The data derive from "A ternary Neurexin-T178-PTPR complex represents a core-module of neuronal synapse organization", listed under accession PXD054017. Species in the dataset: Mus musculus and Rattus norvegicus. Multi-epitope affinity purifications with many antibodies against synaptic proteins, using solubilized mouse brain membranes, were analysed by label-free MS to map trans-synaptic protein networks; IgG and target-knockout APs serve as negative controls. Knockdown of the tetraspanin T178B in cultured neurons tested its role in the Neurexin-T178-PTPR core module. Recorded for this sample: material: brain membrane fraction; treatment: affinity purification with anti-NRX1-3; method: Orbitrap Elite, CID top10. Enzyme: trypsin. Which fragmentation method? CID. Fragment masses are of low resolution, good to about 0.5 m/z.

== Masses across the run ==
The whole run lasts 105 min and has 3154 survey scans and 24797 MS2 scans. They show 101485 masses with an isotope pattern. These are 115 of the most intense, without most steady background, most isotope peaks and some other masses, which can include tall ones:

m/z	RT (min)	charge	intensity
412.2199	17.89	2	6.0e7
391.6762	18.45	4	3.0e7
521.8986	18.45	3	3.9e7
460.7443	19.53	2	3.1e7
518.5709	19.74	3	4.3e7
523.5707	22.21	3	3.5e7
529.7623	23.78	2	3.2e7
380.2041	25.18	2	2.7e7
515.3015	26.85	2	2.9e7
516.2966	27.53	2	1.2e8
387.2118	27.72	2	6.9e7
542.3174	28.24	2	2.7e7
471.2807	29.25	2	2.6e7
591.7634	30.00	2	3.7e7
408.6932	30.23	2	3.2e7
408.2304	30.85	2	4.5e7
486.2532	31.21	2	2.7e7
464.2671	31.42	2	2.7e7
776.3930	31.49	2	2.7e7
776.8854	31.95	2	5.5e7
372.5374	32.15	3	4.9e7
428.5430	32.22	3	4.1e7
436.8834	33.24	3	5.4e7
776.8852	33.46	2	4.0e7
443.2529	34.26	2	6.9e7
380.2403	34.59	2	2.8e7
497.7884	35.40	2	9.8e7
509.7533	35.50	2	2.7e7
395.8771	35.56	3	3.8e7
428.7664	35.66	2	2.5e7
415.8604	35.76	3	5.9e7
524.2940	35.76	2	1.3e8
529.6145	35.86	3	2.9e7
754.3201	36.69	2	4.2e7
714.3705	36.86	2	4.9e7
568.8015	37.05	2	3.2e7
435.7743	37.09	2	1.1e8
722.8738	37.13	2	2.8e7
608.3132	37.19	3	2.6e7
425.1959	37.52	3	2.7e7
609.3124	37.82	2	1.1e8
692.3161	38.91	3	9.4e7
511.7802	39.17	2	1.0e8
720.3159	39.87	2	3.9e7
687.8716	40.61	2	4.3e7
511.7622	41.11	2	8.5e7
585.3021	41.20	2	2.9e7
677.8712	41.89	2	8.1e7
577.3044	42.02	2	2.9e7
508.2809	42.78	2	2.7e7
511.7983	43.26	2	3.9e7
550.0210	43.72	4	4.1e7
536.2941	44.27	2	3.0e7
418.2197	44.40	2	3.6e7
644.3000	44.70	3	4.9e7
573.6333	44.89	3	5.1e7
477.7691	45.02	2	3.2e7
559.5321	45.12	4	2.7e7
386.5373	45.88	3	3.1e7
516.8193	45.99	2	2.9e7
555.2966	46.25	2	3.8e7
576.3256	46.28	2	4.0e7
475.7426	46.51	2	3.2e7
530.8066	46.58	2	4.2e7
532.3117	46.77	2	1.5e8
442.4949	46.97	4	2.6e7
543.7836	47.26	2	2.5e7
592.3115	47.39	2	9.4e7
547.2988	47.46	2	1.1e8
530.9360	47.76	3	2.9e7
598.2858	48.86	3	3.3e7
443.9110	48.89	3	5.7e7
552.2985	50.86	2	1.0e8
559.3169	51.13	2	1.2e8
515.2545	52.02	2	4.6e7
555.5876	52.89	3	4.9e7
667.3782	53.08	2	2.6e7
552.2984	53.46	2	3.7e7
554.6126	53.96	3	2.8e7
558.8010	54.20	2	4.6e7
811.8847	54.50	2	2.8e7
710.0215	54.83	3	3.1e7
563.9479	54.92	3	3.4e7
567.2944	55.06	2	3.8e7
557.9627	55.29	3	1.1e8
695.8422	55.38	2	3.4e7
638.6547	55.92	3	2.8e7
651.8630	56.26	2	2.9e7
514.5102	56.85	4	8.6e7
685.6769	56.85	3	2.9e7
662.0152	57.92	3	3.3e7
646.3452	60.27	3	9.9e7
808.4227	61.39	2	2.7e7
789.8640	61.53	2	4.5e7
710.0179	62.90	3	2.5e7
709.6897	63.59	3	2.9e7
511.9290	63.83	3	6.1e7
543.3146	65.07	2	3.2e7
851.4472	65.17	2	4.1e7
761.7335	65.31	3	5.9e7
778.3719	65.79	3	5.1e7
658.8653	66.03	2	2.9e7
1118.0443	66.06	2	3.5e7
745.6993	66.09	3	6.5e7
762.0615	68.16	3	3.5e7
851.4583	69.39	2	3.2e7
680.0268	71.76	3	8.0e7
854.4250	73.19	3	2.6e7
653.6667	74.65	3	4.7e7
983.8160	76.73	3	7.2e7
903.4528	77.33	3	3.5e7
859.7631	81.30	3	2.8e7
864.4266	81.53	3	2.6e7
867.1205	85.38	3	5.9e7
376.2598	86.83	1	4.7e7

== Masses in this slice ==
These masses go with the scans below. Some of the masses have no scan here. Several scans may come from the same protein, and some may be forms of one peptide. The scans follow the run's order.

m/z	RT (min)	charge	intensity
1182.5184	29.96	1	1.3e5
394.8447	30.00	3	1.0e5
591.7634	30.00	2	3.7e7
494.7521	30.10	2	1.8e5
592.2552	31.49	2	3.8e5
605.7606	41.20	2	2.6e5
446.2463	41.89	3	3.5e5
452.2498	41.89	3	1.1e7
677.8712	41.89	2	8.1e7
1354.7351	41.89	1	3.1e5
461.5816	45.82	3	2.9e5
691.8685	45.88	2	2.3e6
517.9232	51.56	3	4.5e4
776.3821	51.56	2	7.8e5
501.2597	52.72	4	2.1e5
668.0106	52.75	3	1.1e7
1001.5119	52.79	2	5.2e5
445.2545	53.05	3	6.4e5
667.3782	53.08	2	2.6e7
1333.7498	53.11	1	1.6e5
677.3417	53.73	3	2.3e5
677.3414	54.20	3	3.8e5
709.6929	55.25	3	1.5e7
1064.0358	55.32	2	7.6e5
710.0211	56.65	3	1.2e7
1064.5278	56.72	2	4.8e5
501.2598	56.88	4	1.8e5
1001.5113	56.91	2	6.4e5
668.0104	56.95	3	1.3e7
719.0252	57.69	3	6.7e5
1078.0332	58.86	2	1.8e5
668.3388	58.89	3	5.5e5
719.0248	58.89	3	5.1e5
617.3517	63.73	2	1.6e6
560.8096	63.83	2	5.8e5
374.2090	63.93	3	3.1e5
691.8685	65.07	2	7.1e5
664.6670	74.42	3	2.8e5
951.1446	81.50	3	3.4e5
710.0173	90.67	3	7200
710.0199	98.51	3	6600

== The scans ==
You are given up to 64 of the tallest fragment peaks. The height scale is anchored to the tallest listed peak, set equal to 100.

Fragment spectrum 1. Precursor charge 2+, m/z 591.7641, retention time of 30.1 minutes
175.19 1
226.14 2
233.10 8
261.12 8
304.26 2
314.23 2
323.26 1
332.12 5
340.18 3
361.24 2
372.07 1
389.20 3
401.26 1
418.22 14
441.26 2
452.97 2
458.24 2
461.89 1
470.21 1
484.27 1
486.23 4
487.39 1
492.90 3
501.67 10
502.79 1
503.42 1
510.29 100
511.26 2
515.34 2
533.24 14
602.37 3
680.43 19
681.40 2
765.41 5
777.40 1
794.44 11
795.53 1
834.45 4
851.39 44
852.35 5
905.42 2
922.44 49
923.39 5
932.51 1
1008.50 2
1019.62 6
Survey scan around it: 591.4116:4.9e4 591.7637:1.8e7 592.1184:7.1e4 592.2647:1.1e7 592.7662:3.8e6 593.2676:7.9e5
Fragment assignments: 175.19: y1 | 418.22: y3 | 533.24: y4 | 680.43: y5 | 794.44: y6 | 851.39: y7 | 922.44: y8 | 1019.62: y9 | 510.29: y9²⁺ | 261.12: b2 | 332.12: b3 | 389.20: b4 | 765.41: b7 | 1008.50: b9 | 515.34: y4-H2O | 834.45: y7-NH3 | 905.42: y8-NH3 | 486.23: b5-NH3 | 233.10: a2 | 361.24: a4 | 501.67: y9-H2O²⁺ or y9-NH3²⁺ | 487.39: b5-NH3 13C | 681.40: y5 13C | 795.53: y6 13C | 852.35: y7 13C | 923.39: y8 13C
Sequence: YPAGNFDNER (near certain)
Source protein: Neurexin-2 (Nrxn2, E9Q7X7)

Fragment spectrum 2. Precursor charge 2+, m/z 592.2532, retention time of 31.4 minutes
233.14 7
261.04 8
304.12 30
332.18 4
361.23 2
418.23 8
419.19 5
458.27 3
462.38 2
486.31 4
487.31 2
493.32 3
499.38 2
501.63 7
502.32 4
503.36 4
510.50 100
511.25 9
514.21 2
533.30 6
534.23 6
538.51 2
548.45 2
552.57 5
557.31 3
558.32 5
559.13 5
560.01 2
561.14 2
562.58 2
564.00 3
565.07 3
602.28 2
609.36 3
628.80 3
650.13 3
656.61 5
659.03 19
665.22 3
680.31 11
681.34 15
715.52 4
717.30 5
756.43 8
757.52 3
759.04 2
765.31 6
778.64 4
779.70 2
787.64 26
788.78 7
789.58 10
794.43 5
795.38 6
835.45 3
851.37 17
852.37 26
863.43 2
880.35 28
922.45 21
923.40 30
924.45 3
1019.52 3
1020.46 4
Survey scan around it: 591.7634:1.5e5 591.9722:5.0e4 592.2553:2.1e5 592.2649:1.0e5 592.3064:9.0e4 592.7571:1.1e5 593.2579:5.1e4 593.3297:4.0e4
Compared with scan 1, the neutral mass is about 0.98 Da heavier. The peaks in common include that scan's b2, b3, b7 and y9²⁺.
Fragment assignments: 304.12: y2 | 419.19: y3 | 534.23: y4 | 681.34: y5 | 795.38: y6 | 852.37: y7 | 923.40: y8 | 1020.46: y9 | 510.50: y9²⁺ | 261.04: b2 | 332.18: b3 | 765.31: b7 | 880.35: b8 | 863.43: b8-NH3 | 233.14: a2 | 361.23: a4 | 924.45: y8 13C
Sequence: YPAGNFDN(+0.98)ER (near certain)
Source protein: Neurexin-2 (Nrxn2, E9Q7X7)

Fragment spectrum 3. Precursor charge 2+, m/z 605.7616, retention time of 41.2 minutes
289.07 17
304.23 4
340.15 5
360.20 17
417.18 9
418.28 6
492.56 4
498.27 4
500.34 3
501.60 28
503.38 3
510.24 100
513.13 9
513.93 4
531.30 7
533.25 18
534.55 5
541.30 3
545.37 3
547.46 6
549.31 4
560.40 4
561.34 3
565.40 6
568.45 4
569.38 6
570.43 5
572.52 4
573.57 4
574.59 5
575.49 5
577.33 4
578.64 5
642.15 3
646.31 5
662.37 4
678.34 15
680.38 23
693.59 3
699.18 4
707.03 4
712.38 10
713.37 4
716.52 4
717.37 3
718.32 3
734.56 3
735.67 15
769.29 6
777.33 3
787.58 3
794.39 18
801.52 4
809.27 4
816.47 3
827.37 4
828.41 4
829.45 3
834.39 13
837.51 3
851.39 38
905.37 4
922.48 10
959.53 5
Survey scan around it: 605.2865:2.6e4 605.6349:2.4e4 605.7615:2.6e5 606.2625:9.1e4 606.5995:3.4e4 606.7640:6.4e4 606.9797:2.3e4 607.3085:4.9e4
Compared with scan 1, the neutral mass is about 28.00 Da heavier. Recurring here: scan 1's y3, y4, y5, y6, y7, y8 and y9²⁺. Shifted by that mass: that scan's b2 to 289.07, b3 to 360.20, b4 to 417.18.
Fragment assignments: 304.23: y2 | 418.28: y3 | 533.25: y4 | 680.38: y5 | 794.39: y6 | 851.39: y7 | 922.48: y8 | 510.24: y9²⁺ | 289.07: b2 | 360.20: b3 | 417.18: b4 | 531.30: b5 | 678.34: b6 | 662.37: y5-H2O | 777.33: y6-NH3 | 834.39: y7-NH3 | 905.37: y8-NH3
Sequence: (+27.99)-YPAGNFDNER (very likely)
Source protein: Neurexin-2 (Nrxn2, E9Q7X7)

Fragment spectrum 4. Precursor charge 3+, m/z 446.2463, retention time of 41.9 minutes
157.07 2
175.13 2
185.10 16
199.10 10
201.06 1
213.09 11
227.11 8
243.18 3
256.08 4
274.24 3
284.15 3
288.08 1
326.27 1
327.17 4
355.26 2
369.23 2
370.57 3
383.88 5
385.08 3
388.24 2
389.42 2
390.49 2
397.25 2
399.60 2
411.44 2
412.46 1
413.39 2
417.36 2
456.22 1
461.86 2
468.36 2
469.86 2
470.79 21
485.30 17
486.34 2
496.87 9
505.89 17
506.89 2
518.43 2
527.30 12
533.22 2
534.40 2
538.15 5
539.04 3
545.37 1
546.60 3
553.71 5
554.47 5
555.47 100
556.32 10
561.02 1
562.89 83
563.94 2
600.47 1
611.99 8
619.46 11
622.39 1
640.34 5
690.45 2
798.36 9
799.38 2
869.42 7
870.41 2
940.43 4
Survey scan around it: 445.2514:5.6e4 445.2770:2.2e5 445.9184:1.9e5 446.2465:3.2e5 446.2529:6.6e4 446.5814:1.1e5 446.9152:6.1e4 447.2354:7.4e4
Fragment assignments: 274.24: y2 | 485.30: y4 | 243.18: y4²⁺ | 798.36: y7 | 869.42: y8 | 940.43: y9 | 470.79: y9²⁺ | 527.30: y10²⁺ | 562.89: y11²⁺ | 619.46: y12²⁺ | 213.09: b2 | 284.15: b3 | 397.25: b4 | 199.10: b4²⁺ | 468.36: b5 | 157.07: y1-H2O | 185.10: a2 | 486.34: y4 13C | 799.38: y7 13C | 870.41: y8 13C
Sequence: VLALAAE(-18.01)SDPNVR (toss-up); or VLALAAES(-18.01)DPNVR (toss-up); or VLALAAESD(-18.01)PNVR (long shot)
The peaks do not settle the modification site.
Source protein: Neurexin-2 (Nrxn2, E9Q7X7)

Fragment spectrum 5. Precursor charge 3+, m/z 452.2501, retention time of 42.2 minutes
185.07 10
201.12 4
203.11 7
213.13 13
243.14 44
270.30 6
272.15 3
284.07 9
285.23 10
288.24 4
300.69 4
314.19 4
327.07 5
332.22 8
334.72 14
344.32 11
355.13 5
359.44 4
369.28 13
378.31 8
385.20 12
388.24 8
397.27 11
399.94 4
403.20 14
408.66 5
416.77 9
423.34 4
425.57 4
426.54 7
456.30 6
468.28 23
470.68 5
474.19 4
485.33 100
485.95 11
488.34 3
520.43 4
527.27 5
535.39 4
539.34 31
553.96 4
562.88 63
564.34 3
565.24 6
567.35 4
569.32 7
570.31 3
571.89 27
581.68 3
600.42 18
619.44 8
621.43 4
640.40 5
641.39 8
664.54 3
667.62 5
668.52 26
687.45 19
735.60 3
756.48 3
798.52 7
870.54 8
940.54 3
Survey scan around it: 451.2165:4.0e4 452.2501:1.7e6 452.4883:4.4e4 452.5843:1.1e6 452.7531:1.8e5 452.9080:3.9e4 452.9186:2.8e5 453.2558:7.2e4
Fragment assignments: 388.24: y3 | 485.33: y4 | 243.14: y4²⁺ | 600.42: y5 | 687.45: y6 | 344.32: y6²⁺ | 408.66: y7²⁺ | 571.89: y11²⁺ | 213.13: b2 | 284.07: b3 | 397.27: b4 | 539.34: b6 | 270.30: b6²⁺ | 668.52: b7 | 334.72: b7²⁺ | 378.31: b8²⁺ | 870.54: b9 | 562.88: y11-H2O²⁺ | 185.07: a2 | 369.28: b8-H2O²⁺ or a4 | 468.28: b5 or y4-NH3
Sequence: VLALAAESDPNVR (near certain)
Source protein: Neurexin-2 (Nrxn2, E9Q7X7)

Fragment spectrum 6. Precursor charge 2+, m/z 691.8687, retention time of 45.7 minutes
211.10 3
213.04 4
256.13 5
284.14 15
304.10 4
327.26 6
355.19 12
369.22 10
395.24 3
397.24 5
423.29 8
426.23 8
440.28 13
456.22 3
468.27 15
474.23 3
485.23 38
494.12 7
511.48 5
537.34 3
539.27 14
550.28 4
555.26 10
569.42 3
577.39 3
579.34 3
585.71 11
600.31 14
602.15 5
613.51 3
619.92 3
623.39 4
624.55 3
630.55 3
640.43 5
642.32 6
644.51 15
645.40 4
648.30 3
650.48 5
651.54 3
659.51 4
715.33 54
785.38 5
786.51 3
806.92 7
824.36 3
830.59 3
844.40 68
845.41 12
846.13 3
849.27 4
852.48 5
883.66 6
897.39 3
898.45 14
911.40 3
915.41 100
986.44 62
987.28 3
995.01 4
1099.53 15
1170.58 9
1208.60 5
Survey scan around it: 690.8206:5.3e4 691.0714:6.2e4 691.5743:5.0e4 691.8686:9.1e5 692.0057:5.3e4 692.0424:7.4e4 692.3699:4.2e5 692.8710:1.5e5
Relative to scan 5, this peptide measures about 27.99 Da heavier. Recurring here: that scan's b2, b3, b4, b6, y4 and y5. Shifted by that mass, divided by the ion's charge: that scan's b9 to 898.45, y6 to 715.33, y11²⁺ to 585.71.
Fragment assignments: 485.23: y4 | 600.31: y5 | 715.33: y6 | 844.40: y7 | 915.41: y8 | 986.44: y9 | 1099.53: y10 | 550.28: y10²⁺ | 1170.58: y11 | 585.71: y11²⁺ | 642.32: y12²⁺ | 213.04: b2 | 284.14: b3 | 397.24: b4 | 468.27: b5 | 539.27: b6 | 898.45: b9 | 1208.60: b12 | 897.39: y8-H2O | 650.48: b7-H2O | 369.22: a4 | 440.28: a5 | 640.43: a7 | 845.41: y7 13C | 987.28: y9 13C
Sequence: VLALAAES(+27.99)DPNVR (very likely)
Source protein: Neurexin-2 (Nrxn2, E9Q7X7)

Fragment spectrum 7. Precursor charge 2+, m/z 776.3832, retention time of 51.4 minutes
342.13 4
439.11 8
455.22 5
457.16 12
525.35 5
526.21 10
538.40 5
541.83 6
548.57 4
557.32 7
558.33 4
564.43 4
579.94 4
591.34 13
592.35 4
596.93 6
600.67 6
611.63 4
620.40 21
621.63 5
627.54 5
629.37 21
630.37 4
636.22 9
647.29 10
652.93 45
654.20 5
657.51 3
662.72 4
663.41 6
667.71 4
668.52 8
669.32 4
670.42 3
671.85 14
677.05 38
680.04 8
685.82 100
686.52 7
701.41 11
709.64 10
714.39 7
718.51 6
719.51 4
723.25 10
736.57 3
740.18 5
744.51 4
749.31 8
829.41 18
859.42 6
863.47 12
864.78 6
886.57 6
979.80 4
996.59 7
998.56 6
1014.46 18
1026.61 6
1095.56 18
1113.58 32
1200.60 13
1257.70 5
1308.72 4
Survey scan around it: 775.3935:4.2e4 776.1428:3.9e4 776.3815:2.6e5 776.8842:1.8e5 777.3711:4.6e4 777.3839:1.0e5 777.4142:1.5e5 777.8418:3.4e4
Fragment assignments: 538.40: y5 | 723.25: y7 | 998.56: y9 | 1095.56: y10 | 1308.72: y12 | 457.16: b4 | 701.41: b6 | 829.41: b7 | 886.57: b8 | 1014.46: b9 | 1113.58: b10 | 1200.60: b11 | 1257.70: b12 | 629.37: b12²⁺ | 685.82: b13²⁺ | 996.59: b9-H2O | 677.05: b13-H2O²⁺ | 526.21: a5
Sequence: DQGRPFQGQVSGLY (near certain)
Source protein: Neurexin-2 (Nrxn2, E9Q7X7)

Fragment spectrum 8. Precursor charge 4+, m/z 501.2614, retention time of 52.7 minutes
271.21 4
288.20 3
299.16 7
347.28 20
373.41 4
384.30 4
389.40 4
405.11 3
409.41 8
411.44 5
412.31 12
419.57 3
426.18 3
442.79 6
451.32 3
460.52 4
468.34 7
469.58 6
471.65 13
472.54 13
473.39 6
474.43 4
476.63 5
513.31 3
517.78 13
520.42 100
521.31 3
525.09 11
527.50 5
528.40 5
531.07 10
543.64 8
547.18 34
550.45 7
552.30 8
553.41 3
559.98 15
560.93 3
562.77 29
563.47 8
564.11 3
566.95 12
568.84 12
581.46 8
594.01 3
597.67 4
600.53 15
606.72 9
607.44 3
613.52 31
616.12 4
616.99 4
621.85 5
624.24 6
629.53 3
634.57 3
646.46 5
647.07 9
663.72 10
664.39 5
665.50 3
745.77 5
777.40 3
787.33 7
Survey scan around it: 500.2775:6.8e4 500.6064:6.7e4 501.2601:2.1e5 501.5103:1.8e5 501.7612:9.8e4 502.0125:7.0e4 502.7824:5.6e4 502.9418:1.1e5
Fragment assignments: 471.65: y8²⁺ | 520.42: y9²⁺ | 347.28: y9³⁺ | 613.52: y10²⁺ | 663.72: y11²⁺ | 568.84: y14³⁺ | 299.16: b4 | 412.31: b5 | 513.31: b6 | 777.40: b8 | 531.07: b10²⁺ or y13³⁺
Sequence: GGALITYTWPPNDRPSTR (near certain)
Source protein: Neurexin-2 (Nrxn2, E9Q7X7)

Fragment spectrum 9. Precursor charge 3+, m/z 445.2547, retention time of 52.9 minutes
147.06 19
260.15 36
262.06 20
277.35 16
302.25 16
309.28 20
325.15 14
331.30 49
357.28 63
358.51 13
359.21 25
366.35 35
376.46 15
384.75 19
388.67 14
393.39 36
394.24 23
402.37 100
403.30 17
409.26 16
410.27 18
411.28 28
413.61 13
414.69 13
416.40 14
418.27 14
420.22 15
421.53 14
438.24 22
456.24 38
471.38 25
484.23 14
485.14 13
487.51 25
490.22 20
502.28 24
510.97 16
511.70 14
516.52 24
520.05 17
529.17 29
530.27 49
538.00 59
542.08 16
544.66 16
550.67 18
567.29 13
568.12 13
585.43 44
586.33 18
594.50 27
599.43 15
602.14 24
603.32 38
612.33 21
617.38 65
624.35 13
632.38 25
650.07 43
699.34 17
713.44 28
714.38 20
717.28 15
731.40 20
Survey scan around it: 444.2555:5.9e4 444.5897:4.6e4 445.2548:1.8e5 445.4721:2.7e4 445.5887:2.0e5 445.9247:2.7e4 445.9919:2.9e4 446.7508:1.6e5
Fragment assignments: 147.06: y1 | 260.15: y2 | 331.30: y3 | 402.37: y4 | 530.27: y5 | 617.38: y6 | 309.28: y6²⁺ | 731.40: y7 | 366.35: y7²⁺ | 456.24: b4 | 717.28: b6 | 359.21: b6²⁺ | 502.28: b9²⁺ | 538.00: b10²⁺ | 325.15: b3-H2O | 438.24: b4-H2O | 699.34: b6-H2O | 585.43: b11-H2O²⁺ | 594.50: b11²⁺ or y11-H2O²⁺ | 603.32: b5 or y11²⁺ | 403.30: y4 13C
Sequence: QLTIFNSQAAIK (near certain)
Source protein: Neurexin-2 (Nrxn2, E9Q7X7)

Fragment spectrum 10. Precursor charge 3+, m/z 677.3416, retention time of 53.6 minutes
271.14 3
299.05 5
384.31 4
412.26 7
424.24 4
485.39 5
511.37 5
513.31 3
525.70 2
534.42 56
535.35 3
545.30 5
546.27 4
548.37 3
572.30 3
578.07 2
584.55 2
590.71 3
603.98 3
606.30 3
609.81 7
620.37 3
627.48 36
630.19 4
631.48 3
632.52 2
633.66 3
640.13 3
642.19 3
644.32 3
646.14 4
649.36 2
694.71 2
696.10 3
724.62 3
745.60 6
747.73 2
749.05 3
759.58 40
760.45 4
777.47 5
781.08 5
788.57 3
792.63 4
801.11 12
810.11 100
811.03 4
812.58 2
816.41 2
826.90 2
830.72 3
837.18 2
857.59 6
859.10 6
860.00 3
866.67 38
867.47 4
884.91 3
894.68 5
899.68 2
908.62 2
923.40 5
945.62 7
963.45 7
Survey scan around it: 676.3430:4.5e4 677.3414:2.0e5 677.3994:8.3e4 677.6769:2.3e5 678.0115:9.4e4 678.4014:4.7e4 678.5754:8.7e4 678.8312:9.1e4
Fragment assignments: 644.32: y5 | 534.42: y9²⁺ | 627.48: y10²⁺ | 810.11: y13²⁺ | 866.67: y14²⁺ | 412.26: b5 | 513.31: b6 | 777.47: b8 | 963.45: b9 | 801.11: y13-H2O²⁺ | 759.58: y12²⁺ or y6
Sequence: GGALITYTWPPNDRPS(+27.99)TR (toss-up); or GGALITYTWPPNDRPST(+27.99)R (long shot)
The peaks do not settle the modification site.
Source protein: Neurexin-2 (Nrxn2, E9Q7X7), if the peptide is right

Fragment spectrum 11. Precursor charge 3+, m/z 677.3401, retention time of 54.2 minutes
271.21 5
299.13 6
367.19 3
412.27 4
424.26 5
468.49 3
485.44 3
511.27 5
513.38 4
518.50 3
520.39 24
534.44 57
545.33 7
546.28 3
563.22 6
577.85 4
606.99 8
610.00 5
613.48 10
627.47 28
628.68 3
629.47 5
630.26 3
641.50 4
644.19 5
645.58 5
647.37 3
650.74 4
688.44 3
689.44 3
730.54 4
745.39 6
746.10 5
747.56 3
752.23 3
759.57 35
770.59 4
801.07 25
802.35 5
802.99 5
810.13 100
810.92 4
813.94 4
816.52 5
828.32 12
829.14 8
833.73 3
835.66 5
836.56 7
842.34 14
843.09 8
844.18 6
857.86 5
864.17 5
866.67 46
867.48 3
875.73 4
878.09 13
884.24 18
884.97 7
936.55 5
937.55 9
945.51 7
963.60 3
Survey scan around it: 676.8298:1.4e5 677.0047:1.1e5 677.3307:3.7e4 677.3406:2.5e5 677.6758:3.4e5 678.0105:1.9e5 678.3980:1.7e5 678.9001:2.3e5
Fragment assignments: 534.44: y9²⁺ | 810.13: y13²⁺ | 866.67: y14²⁺ | 299.13: b4 | 412.27: b5 | 513.38: b6 | 963.60: b9 | 878.09: b16²⁺ | 801.07: y13-H2O²⁺ | 627.47: y10²⁺ or b12-H2O²⁺ | 759.57: y12²⁺ or y6
Sequence: GGALITYTWPPNDRPS(+27.99)TR (toss-up); or GGALITYTWPPNDRPST(+27.99)R (long shot)
The peaks do not settle the modification site.
Source protein: Neurexin-2 (Nrxn2, E9Q7X7), if the peptide is right

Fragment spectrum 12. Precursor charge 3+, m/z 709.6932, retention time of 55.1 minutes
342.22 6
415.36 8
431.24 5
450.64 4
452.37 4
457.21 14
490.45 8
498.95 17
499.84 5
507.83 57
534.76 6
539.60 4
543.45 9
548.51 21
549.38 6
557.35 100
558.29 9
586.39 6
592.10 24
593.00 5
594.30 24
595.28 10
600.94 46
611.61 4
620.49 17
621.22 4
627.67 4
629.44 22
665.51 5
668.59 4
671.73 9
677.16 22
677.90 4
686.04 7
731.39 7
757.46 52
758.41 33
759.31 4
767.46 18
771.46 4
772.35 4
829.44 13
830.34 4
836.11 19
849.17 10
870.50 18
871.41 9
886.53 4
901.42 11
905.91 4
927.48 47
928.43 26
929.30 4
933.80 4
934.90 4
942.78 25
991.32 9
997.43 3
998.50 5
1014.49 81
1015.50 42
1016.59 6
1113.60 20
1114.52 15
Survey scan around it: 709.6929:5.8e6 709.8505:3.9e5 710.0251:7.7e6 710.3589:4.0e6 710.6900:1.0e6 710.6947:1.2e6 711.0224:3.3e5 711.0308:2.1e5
Relative to scan 7, this peptide measures about 575.31 Da heavier. Recurring here: scan 7's b4, b7, b8, b12²⁺ and b13²⁺.
Fragment assignments: 431.24: y4 | 594.30: y5 | 757.46: y6 | 870.50: y7 | 927.48: y8 | 836.11: y15²⁺ | 942.78: y17²⁺ | 671.73: y18³⁺ | 457.21: b4 | 829.44: b7 | 415.36: b7²⁺ | 886.53: b8 | 600.94: b11²⁺ | 629.44: b12²⁺ | 686.04: b13²⁺ | 767.46: b14²⁺ | 849.17: b15²⁺ | 905.91: b16²⁺ | 991.32: b18²⁺ | 620.49: b12-H2O²⁺ | 498.95: b9-H2O²⁺ or y9-H2O²⁺ | 507.83: y9²⁺ or b9²⁺ | 548.51: b10-H2O²⁺ or y10-H2O²⁺ | 557.35: y10²⁺ or b10²⁺ | 1014.49: y9 or b9 | 1113.60: y10 or b10 | 595.28: y5 13C | 758.41: y6 13C | 830.34: b7 13C | 871.41: y7 13C | 928.43: y8 13C
Sequence: DQGRPFQGQVSGLYYNGLK (near certain)
Source protein: Neurexin-2 (Nrxn2, E9Q7X7)

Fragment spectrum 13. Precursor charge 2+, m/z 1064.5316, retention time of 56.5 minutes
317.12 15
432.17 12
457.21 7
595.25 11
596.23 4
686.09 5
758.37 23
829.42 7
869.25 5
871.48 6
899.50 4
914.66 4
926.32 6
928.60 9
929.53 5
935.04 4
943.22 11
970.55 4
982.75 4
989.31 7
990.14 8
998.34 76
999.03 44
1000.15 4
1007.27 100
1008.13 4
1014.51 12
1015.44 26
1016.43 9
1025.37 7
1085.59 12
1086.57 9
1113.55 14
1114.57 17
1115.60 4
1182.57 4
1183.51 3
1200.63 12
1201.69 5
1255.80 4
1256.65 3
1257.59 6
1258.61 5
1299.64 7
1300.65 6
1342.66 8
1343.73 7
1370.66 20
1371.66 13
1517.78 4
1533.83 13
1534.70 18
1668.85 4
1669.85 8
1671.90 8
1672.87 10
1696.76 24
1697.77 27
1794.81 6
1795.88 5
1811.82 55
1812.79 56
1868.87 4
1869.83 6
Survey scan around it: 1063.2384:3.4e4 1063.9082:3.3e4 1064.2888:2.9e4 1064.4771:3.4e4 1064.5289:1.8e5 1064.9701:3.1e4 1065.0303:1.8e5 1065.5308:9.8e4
Relative to scan 12, the neutral mass is about 0.99 Da heavier. Shared peaks include that scan's b4, b7 and y17²⁺.
Fragment assignments: 317.12: y3 | 432.17: y4 | 595.25: y5 | 758.37: y6 | 871.48: y7 | 928.60: y8 | 1015.44: y9 | 1114.57: y10 | 1299.64: y12 | 1671.90: y15 | 914.66: y16²⁺ | 943.22: y17²⁺ | 1007.27: y18²⁺ | 457.21: b4 | 829.42: b7 | 1014.51: b9 | 1113.55: b10 | 1200.63: b11 | 1257.59: b12 | 1370.66: b13 | 1533.83: b14 | 1696.76: b15 | 1811.82: b16 | 1868.87: b17 | 869.25: b8-NH3 | 1182.57: b11-H2O | 1794.81: b16-NH3 | 1085.59: a10 | 1342.66: a13 | 1668.85: a15 | 998.34: y18-H2O²⁺ or y9-NH3 | 596.23: y5 13C | 929.53: y8 13C | 1016.43: y9 13C | 1115.60: y10 13C | 1201.69: b11 13C | 1258.61: b12 13C | 1300.65: y12 13C | 1371.66: b13 13C | 1672.87: y15 13C | 1697.77: b15 13C | 1795.88: b16-NH3 13C | 1812.79: b16 13C
Sequence: DQGRPFQGQVSGLYYN(+0.98)GLK (near certain)
Source protein: Neurexin-2 (Nrxn2, E9Q7X7)

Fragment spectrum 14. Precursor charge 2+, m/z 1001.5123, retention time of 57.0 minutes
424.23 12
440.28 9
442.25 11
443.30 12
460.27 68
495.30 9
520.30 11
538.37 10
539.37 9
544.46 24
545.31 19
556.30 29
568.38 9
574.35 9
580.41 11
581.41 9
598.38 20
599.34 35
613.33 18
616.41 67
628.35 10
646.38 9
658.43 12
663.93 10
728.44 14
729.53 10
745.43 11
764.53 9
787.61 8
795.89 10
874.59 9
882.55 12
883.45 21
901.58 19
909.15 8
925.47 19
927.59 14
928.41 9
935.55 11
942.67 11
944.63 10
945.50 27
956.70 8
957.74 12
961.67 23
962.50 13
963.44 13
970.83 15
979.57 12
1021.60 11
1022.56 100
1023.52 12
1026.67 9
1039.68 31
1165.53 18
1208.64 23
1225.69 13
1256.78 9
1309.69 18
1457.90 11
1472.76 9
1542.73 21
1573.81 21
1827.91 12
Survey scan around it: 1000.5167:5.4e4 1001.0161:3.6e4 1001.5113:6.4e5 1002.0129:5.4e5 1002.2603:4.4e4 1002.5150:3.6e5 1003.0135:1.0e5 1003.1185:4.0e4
Same neutral mass as scan 8, in a different charge state, but 4 min later. Recurring here: that scan's y9²⁺, y10²⁺ and y11²⁺.
Fragment assignments: 460.27: y4 | 616.41: y5 | 942.67: y8 | 1039.68: y9 | 520.30: y9²⁺ | 1225.69: y10 | 613.33: y10²⁺ | 663.93: y11²⁺ | 745.43: y12²⁺ | 795.89: y13²⁺ | 909.15: y15²⁺ | 944.63: y16²⁺ | 1542.73: b14 | 1827.91: b17 | 442.25: y4-H2O | 443.30: y4-NH3 | 598.38: y5-H2O | 599.34: y5-NH3 | 925.47: y8-NH3 | 1021.60: y9-H2O | 1022.56: y9-NH3 | 1208.64: y10-NH3 | 1309.69: y11-NH3 | 1472.76: y12-NH3 | 1573.81: y13-NH3 | 495.30: b6-H2O | 658.43: b7-H2O | 945.50: b9-H2O | 935.55: a9 or y16-H2O²⁺ | 1023.52: y9-NH3 13C
Sequence: GGALITYTWPPNDRPSTR (near certain)
Source protein: Neurexin-2 (Nrxn2, E9Q7X7)

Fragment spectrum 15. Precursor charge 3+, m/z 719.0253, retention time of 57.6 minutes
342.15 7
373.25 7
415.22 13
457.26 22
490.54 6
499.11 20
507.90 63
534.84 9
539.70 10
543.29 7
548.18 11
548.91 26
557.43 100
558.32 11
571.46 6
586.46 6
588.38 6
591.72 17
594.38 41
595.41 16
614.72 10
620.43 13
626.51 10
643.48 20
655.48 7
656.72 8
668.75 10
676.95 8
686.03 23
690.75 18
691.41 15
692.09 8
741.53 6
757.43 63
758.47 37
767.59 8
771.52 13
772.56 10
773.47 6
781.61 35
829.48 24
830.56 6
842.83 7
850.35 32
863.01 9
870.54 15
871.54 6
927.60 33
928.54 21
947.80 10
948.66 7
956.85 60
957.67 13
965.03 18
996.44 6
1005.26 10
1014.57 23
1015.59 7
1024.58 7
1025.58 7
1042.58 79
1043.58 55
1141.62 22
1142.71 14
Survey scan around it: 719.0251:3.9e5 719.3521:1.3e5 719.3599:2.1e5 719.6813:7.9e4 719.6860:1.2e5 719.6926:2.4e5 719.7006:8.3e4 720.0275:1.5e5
Compared with scan 12, the neutral mass is about 28.00 Da heavier. The peaks in common include scan 12's b4, b7, b7²⁺, y5, y6, y7 and y8. Moved by the same mass, divided by the ion's charge: scan 12's b11²⁺ to 614.72, b12²⁺ to 643.48, b14²⁺ to 781.61, b15²⁺ to 863.01, b18²⁺ to 1005.26.
Fragment assignments: 594.38: y5 | 757.43: y6 | 870.54: y7 | 927.60: y8 | 1042.58: y9 | 1141.62: y10 | 571.46: y10²⁺ | 850.35: y15²⁺ | 956.85: y17²⁺ | 457.26: b4 | 829.48: b7 | 415.22: b7²⁺ | 1014.57: b9 | 507.90: b9²⁺ | 557.43: b10²⁺ | 614.72: b11²⁺ | 643.48: b12²⁺ | 781.61: b14²⁺ | 863.01: b15²⁺ | 1005.26: b18²⁺ | 1024.58: y9-H2O | 626.51: y11-H2O²⁺ | 595.41: y5 13C | 758.47: y6 13C | 830.56: b7 13C | 871.54: y7 13C | 928.54: y8 13C | 1015.59: b9 13C | 1043.58: y9 13C | 1142.71: y10 13C
Sequence: DQGRPFQGQVS(+27.99)GLYYNGLK (very likely)
Source protein: Neurexin-2 (Nrxn2, E9Q7X7)

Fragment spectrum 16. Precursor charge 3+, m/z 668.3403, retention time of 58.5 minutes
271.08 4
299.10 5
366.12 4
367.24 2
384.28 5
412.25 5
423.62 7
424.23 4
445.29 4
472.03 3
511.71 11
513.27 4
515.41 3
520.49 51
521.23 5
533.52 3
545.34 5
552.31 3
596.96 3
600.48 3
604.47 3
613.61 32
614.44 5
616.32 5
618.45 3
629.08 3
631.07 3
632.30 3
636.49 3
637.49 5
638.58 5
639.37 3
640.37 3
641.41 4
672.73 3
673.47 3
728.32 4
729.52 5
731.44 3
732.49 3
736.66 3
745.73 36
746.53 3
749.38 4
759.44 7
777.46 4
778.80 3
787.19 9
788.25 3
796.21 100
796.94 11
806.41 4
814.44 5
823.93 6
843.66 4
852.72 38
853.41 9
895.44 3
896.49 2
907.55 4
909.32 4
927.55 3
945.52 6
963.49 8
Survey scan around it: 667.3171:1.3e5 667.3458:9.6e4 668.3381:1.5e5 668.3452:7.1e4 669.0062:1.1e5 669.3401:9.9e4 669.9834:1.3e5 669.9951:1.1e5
Compared with scan 8, the neutral mass is about 0.98 Da heavier. Shared peaks include that scan's b4, b5, b6, b8, y9²⁺ and y10²⁺.
Fragment assignments: 616.32: y5 | 731.44: y6 | 520.49: y9²⁺ | 613.61: y10²⁺ | 745.73: y12²⁺ | 796.21: y13²⁺ | 852.72: y14²⁺ | 299.10: b4 | 412.25: b5 | 513.27: b6 | 777.46: b8 | 963.49: b9 | 511.71: y9-H2O²⁺ | 787.19: y13-H2O²⁺
Sequence: GGALITYTWPPN(+0.98)DRPSTR (very likely)
Source protein: Neurexin-2 (Nrxn2, E9Q7X7)

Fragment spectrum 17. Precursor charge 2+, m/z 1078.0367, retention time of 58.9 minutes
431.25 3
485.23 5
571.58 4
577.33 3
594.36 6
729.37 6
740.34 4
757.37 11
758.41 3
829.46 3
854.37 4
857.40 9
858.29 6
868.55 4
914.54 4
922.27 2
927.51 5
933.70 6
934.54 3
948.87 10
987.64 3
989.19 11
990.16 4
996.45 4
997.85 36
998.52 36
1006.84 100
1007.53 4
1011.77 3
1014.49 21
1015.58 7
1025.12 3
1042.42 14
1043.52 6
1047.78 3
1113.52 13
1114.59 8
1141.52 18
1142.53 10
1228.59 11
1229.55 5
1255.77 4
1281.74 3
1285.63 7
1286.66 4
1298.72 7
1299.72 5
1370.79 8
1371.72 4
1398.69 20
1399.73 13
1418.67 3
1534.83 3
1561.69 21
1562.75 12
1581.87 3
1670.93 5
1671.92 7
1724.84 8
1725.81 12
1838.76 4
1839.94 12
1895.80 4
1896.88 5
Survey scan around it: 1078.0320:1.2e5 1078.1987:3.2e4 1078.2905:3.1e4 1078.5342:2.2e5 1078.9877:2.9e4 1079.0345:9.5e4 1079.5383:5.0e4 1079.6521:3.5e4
Same neutral mass as scan 15, in a different charge state. A modification may sit on another residue here, which would move the fragments between the two sites. Shared peaks include that scan's y5, y6 and y8.
Fragment assignments: 431.25: y4 | 594.36: y5 | 757.37: y6 | 927.51: y8 | 1014.49: y9 | 1113.52: y10 | 1298.72: y12 | 1670.93: y15 | 1006.84: y18²⁺ | 485.23: b4 | 729.37: b6 | 857.40: b7 | 1042.42: b9 | 1141.52: b10 | 1228.59: b11 | 1285.63: b12 | 1398.69: b13 | 1561.69: b14 | 1724.84: b15 | 1838.76: b16 | 1895.80: b17 | 577.33: y5-NH3 | 740.34: y6-NH3 | 996.45: y9-H2O | 997.85: y18-H2O²⁺ | 829.46: a7 | 758.41: y6 13C | 858.29: b7 13C | 1015.58: y9 13C | 1043.52: b9 13C | 1114.59: y10 13C | 1142.53: b10 13C | 1229.55: b11 13C | 1286.66: b12 13C | 1299.72: y12 13C | 1399.73: b13 13C | 1562.75: b14 13C | 1671.92: y15 13C | 1896.88: b17 13C
Sequence: (+27.99)-DQGRPFQGQVSGLYYNGLK (very likely)
Source protein: Neurexin-2 (Nrxn2, E9Q7X7)

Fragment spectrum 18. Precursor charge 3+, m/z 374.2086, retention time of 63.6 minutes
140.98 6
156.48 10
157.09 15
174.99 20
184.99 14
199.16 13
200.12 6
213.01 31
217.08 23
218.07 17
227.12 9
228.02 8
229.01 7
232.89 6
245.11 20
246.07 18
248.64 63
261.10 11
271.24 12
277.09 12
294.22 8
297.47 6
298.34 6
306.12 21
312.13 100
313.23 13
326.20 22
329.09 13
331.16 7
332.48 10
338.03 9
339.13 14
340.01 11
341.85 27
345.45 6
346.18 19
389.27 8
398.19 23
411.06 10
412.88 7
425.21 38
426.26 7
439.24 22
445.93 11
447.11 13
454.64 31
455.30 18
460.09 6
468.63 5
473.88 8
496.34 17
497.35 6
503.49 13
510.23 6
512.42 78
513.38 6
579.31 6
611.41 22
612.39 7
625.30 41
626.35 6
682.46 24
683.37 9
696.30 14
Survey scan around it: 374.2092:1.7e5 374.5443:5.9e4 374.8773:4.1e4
Fragment assignments: 174.99: y1 | 312.13: y2 | 425.21: y3 | 496.34: y4 | 248.64: y4²⁺ | 611.41: y5 | 306.12: y5²⁺ | 682.46: y6 | 398.19: y7²⁺ | 454.64: y8²⁺ | 512.42: y9²⁺ | 213.01: b2 | 326.20: b3 | 439.24: b4 | 510.23: b5 | 625.30: b6 | 696.30: b7 | 473.88: b9²⁺ | 294.22: y2-H2O | 389.27: y7-H2O²⁺ | 157.09: y1-H2O or y2²⁺ | 341.85: y6²⁺ or y9³⁺ | 426.26: y3 13C | 497.35: y4 13C | 612.39: y5 13C | 626.35: b6 13C | 683.37: y6 13C
Sequence: PDLIADALHR (near certain)
Source protein: Neurexin-2 (Nrxn2, E9Q7X7)

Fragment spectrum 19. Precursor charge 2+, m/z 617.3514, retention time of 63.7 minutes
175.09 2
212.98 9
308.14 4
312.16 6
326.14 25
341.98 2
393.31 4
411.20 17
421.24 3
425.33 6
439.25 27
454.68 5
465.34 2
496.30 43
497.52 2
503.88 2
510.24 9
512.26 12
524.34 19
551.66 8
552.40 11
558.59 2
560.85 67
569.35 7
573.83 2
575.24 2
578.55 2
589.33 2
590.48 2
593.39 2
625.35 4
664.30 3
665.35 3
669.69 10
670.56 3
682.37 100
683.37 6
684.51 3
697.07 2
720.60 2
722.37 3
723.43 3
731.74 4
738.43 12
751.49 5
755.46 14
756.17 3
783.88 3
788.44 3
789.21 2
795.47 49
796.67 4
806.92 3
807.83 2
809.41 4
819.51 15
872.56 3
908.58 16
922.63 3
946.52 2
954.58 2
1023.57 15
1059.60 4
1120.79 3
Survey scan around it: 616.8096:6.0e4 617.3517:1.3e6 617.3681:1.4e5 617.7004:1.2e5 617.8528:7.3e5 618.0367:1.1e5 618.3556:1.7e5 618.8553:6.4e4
Against scan 18, the neutral mass is about 113.08 Da heavier. The peaks in common include scan 18's y1, y2, y3, y4, y6 and y9²⁺. Moved by the same mass: scan 18's b2 to 326.14 (b3 here), b3 to 439.25 (b4 here), b4 to 552.40 (b5 here), b6 to 738.43 (b7 here), b7 to 809.41 (b8 here).
Fragment assignments: 175.09: y1 | 312.16: y2 | 425.33: y3 | 496.30: y4 | 682.37: y6 | 795.47: y7 | 908.58: y8 | 1023.57: y9 | 512.26: y9²⁺ | 560.85: y10²⁺ | 326.14: b3 | 439.25: b4 | 552.40: b5 | 738.43: b7 | 809.41: b8 | 922.63: b9 | 1059.60: b10 | 593.39: y5-H2O | 664.30: y6-H2O | 665.35: y6-NH3 | 308.14: b3-H2O | 421.24: b4-H2O | 411.20: a4 | 524.34: a5 | 683.37: y6 13C | 796.67: y7 13C
Sequence: LPDLIADALHR (near certain)
Source protein: Neurexin-2 (Nrxn2, E9Q7X7)

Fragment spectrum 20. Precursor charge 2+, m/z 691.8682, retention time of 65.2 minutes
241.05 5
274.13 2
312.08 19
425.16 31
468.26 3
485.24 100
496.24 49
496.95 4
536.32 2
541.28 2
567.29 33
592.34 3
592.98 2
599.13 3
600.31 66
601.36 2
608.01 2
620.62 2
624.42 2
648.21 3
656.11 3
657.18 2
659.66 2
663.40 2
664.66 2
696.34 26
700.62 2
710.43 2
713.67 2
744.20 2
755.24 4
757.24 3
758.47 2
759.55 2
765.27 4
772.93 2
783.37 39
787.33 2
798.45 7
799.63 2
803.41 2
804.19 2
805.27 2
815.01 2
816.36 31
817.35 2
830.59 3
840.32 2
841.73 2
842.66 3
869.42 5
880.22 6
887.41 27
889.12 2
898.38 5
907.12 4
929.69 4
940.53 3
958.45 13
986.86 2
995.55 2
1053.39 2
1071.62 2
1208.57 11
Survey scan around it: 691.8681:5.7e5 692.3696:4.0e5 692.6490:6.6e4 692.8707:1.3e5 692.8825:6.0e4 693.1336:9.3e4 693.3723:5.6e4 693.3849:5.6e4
Same precursor as scan 6, but 19 min later. A modification may sit on another residue here, which would move the fragments between the two sites. Shared peaks include that scan's b9, b12, y4 and y5.
Fragment assignments: 274.13: y2 | 485.24: y4 | 600.31: y5 | 816.36: y7 | 887.41: y8 | 958.45: y9 | 536.32: y10²⁺ | 241.05: b2 | 312.08: b3 | 425.16: b4 | 496.24: b5 | 567.29: b6 | 696.34: b7 | 783.37: b8 | 898.38: b9 | 995.55: b10 | 1208.57: b12 | 798.45: y7-H2O | 869.42: y8-H2O | 940.53: y9-H2O | 765.27: b8-H2O | 601.36: y5 13C | 799.63: y7-H2O 13C | 817.35: y7 13C
Sequence: (+27.99)-VLALAAESDPNVR (very likely)
Source protein: Neurexin-2 (Nrxn2, E9Q7X7)

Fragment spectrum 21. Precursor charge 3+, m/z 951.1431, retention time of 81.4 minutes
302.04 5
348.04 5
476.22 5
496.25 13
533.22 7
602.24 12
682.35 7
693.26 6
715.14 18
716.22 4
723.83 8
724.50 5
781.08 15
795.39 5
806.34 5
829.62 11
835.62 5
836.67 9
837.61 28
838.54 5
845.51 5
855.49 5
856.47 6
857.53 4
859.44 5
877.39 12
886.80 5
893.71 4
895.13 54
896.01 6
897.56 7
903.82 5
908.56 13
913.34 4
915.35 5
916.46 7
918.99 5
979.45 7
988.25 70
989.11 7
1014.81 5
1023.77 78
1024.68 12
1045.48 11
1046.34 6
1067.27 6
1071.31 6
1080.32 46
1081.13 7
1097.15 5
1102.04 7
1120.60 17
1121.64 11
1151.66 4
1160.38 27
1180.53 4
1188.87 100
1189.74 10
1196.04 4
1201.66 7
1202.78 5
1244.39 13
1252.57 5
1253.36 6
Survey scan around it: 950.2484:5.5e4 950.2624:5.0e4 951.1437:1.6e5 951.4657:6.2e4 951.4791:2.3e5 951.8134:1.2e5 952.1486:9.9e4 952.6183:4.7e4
Relative to scan 19, this peptide measures about 1617.72 Da heavier. The peaks in common include scan 19's y4, y6, y7 and y8.
Fragment assignments: 496.25: y4 | 682.35: y6 | 795.39: y7 | 908.56: y8 | 1120.60: y10 | 723.83: y13²⁺ | 781.08: y14²⁺ | 837.61: y15²⁺ | 895.13: y16²⁺ | 988.25: y18²⁺ | 1023.77: y19²⁺ | 1080.32: y20²⁺ | 1160.38: y21²⁺ | 1188.87: y22²⁺ | 476.22: b4 | 533.22: b5 | 693.26: b6 | 806.34: b7 | 877.39: b8 | 859.44: b8-H2O | 1045.48: b10-H2O | 1046.34: b10-H2O 13C | 1121.64: y10 13C
Sequence: (+27.99)-DGFQGC(+57.02)LASVDLNGRLPDLIADALHR (very likely)
Source protein: Neurexin-2 (Nrxn2, E9Q7X7)

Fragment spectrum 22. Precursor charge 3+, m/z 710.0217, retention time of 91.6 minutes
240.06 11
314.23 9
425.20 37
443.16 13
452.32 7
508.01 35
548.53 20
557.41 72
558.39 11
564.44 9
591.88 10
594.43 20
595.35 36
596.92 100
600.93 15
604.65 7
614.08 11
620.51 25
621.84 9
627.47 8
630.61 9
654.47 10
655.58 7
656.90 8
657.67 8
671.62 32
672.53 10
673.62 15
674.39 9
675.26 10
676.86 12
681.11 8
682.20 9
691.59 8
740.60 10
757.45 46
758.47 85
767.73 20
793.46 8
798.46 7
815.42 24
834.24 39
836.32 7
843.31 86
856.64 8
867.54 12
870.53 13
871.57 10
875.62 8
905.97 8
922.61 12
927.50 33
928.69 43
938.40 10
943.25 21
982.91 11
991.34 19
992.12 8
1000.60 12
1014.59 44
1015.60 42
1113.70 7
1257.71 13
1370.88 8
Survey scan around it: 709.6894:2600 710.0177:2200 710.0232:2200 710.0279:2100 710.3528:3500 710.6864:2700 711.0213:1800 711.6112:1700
Fragment assignments: 594.43: y5 | 757.45: y6 | 870.53: y7 | 927.50: y8 | 1014.59: y9 | 508.01: y9²⁺ | 564.44: y10²⁺ | 656.90: y12²⁺ | 843.31: y15²⁺ | 443.16: b4 | 815.42: b7 | 1000.60: b9 | 1113.70: b10 | 557.41: b10²⁺ | 600.93: b11²⁺ | 1257.71: b12 | 767.73: b14²⁺ | 905.97: b16²⁺ | 240.06: b2-H2O | 425.20: b4-H2O | 798.46: b7-NH3 | 548.53: b10-H2O²⁺ | 591.88: b11-H2O²⁺ | 620.51: b12-H2O²⁺ | 676.86: b13-H2O²⁺ | 758.47: b14-H2O²⁺ | 991.34: b18²⁺ or y18-NH3²⁺
Sequence: EQGQPFQGQLSGLYYNGLK isolated at M+1 (likely); or DQGRPFQGQVSGLYYN(+0.98)GLK (long shot)
Source protein: Neurexin-1 (Nrxn1, Q9CS84), if the peptide is right

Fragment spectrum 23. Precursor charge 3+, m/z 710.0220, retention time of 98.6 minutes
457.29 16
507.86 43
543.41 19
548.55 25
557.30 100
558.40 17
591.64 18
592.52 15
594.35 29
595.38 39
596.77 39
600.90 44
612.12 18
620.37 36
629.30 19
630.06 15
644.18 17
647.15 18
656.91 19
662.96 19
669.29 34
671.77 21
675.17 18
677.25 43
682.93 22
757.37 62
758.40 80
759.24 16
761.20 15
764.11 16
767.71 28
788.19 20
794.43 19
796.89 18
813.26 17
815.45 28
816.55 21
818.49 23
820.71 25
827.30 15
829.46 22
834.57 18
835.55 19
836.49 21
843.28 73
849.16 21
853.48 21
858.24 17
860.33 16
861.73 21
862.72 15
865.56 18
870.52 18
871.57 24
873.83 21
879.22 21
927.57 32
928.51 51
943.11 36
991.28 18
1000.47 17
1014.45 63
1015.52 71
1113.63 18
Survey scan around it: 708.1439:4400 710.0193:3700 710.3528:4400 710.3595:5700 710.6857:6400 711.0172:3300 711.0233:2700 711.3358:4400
Same neutral mass as scan 13, in a different charge state, but 42 min later. Recurring here: scan 13's b9, b10, y5, y6, y7, y8, y9 and y17²⁺.
Fragment assignments: 595.38: y5 | 758.40: y6 | 871.57: y7 | 928.51: y8 | 1015.52: y9 | 788.19: y14²⁺ | 836.49: y15²⁺ | 943.11: y17²⁺ | 457.29: b4 | 829.46: b7 | 1014.45: b9 | 507.86: b9²⁺ | 1113.63: b10 | 557.30: b10²⁺ | 600.90: b11²⁺ | 849.16: b15²⁺ | 853.48: y7-H2O | 620.37: b12-H2O²⁺ | 629.30: b12²⁺ or y17³⁺ | 759.24: y6 13C
Sequence: DQGRPFQGQVSGLYYN(+0.98)GLK (very likely)
Source protein: Neurexin-2 (Nrxn2, E9Q7X7)

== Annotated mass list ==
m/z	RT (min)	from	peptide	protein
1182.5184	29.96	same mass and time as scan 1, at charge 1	YPAGNFDNER	Nrxn2
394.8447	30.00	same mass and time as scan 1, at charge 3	YPAGNFDNER	Nrxn2
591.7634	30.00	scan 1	YPAGNFDNER	Nrxn2
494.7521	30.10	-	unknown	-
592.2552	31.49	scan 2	YPAGNFDN(+0.98)ER	Nrxn2
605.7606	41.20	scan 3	(+27.99)-YPAGNFDNER	Nrxn2
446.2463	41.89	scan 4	VLALAAE(-18.01)SDPNVR (site uncertain)	Nrxn2
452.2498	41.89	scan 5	VLALAAESDPNVR	Nrxn2
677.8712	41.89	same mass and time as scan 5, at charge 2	VLALAAESDPNVR	Nrxn2
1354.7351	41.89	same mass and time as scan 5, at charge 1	VLALAAESDPNVR	Nrxn2
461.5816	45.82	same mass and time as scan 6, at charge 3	VLALAAES(+27.99)DPNVR	Nrxn2
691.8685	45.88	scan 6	VLALAAES(+27.99)DPNVR	Nrxn2
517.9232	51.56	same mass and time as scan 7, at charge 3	DQGRPFQGQVSGLY	Nrxn2
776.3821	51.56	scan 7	DQGRPFQGQVSGLY	Nrxn2
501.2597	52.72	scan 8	GGALITYTWPPNDRPSTR	Nrxn2
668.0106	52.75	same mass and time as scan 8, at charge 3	GGALITYTWPPNDRPSTR	Nrxn2
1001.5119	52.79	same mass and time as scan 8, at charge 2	GGALITYTWPPNDRPSTR	Nrxn2
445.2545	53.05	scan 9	QLTIFNSQAAIK	Nrxn2
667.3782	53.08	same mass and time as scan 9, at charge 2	QLTIFNSQAAIK	Nrxn2
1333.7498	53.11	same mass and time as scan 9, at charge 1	QLTIFNSQAAIK	Nrxn2
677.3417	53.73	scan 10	GGALITYTWPPNDRPS(+27.99)TR (only a guess)	Nrxn2, if the peptide is right
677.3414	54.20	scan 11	GGALITYTWPPNDRPS(+27.99)TR (only a guess)	Nrxn2, if the peptide is right
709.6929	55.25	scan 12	DQGRPFQGQVSGLYYNGLK	Nrxn2
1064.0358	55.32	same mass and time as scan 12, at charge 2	DQGRPFQGQVSGLYYNGLK	Nrxn2
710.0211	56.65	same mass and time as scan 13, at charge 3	DQGRPFQGQVSGLYYN(+0.98)GLK	Nrxn2
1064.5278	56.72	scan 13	DQGRPFQGQVSGLYYN(+0.98)GLK	Nrxn2
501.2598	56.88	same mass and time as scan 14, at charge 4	GGALITYTWPPNDRPSTR	Nrxn2
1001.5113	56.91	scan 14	GGALITYTWPPNDRPSTR	Nrxn2
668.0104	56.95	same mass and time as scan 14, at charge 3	GGALITYTWPPNDRPSTR	Nrxn2
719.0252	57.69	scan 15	DQGRPFQGQVS(+27.99)GLYYNGLK	Nrxn2
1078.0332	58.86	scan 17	(+27.99)-DQGRPFQGQVSGLYYNGLK	Nrxn2
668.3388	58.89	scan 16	GGALITYTWPPN(+0.98)DRPSTR	Nrxn2
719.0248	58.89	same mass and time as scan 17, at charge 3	(+27.99)-DQGRPFQGQVSGLYYNGLK	Nrxn2
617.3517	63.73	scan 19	LPDLIADALHR	Nrxn2
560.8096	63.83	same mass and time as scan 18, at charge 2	PDLIADALHR	Nrxn2
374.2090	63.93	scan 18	PDLIADALHR	Nrxn2
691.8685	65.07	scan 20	(+27.99)-VLALAAESDPNVR	Nrxn2
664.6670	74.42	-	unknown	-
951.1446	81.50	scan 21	(+27.99)-DGFQGC(+57.02)LASVDLNGRLPDLIADALHR	Nrxn2
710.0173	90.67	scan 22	EQGQPFQGQLSGLYYNGLK isolated at M+1 (uncertain)	Nrxn1, if the peptide is right
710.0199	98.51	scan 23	DQGRPFQGQVSGLYYN(+0.98)GLK	Nrxn2

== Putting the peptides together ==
- Scans 1, 2, 3, 4, 5, 6, 7, 8, 9, 12, 13, 14, 15, 16, 17, 18, 19, 20, 21 and 23: 9 peptides of Neurexin-2 (Nrxn2, E9Q7X7). These scans cover residues 1060-1085, 1144-1161, 1250-1259, 1285-1296 and 1301-1332 of its 1710 residues. Scans 10 and 11 may belong here too.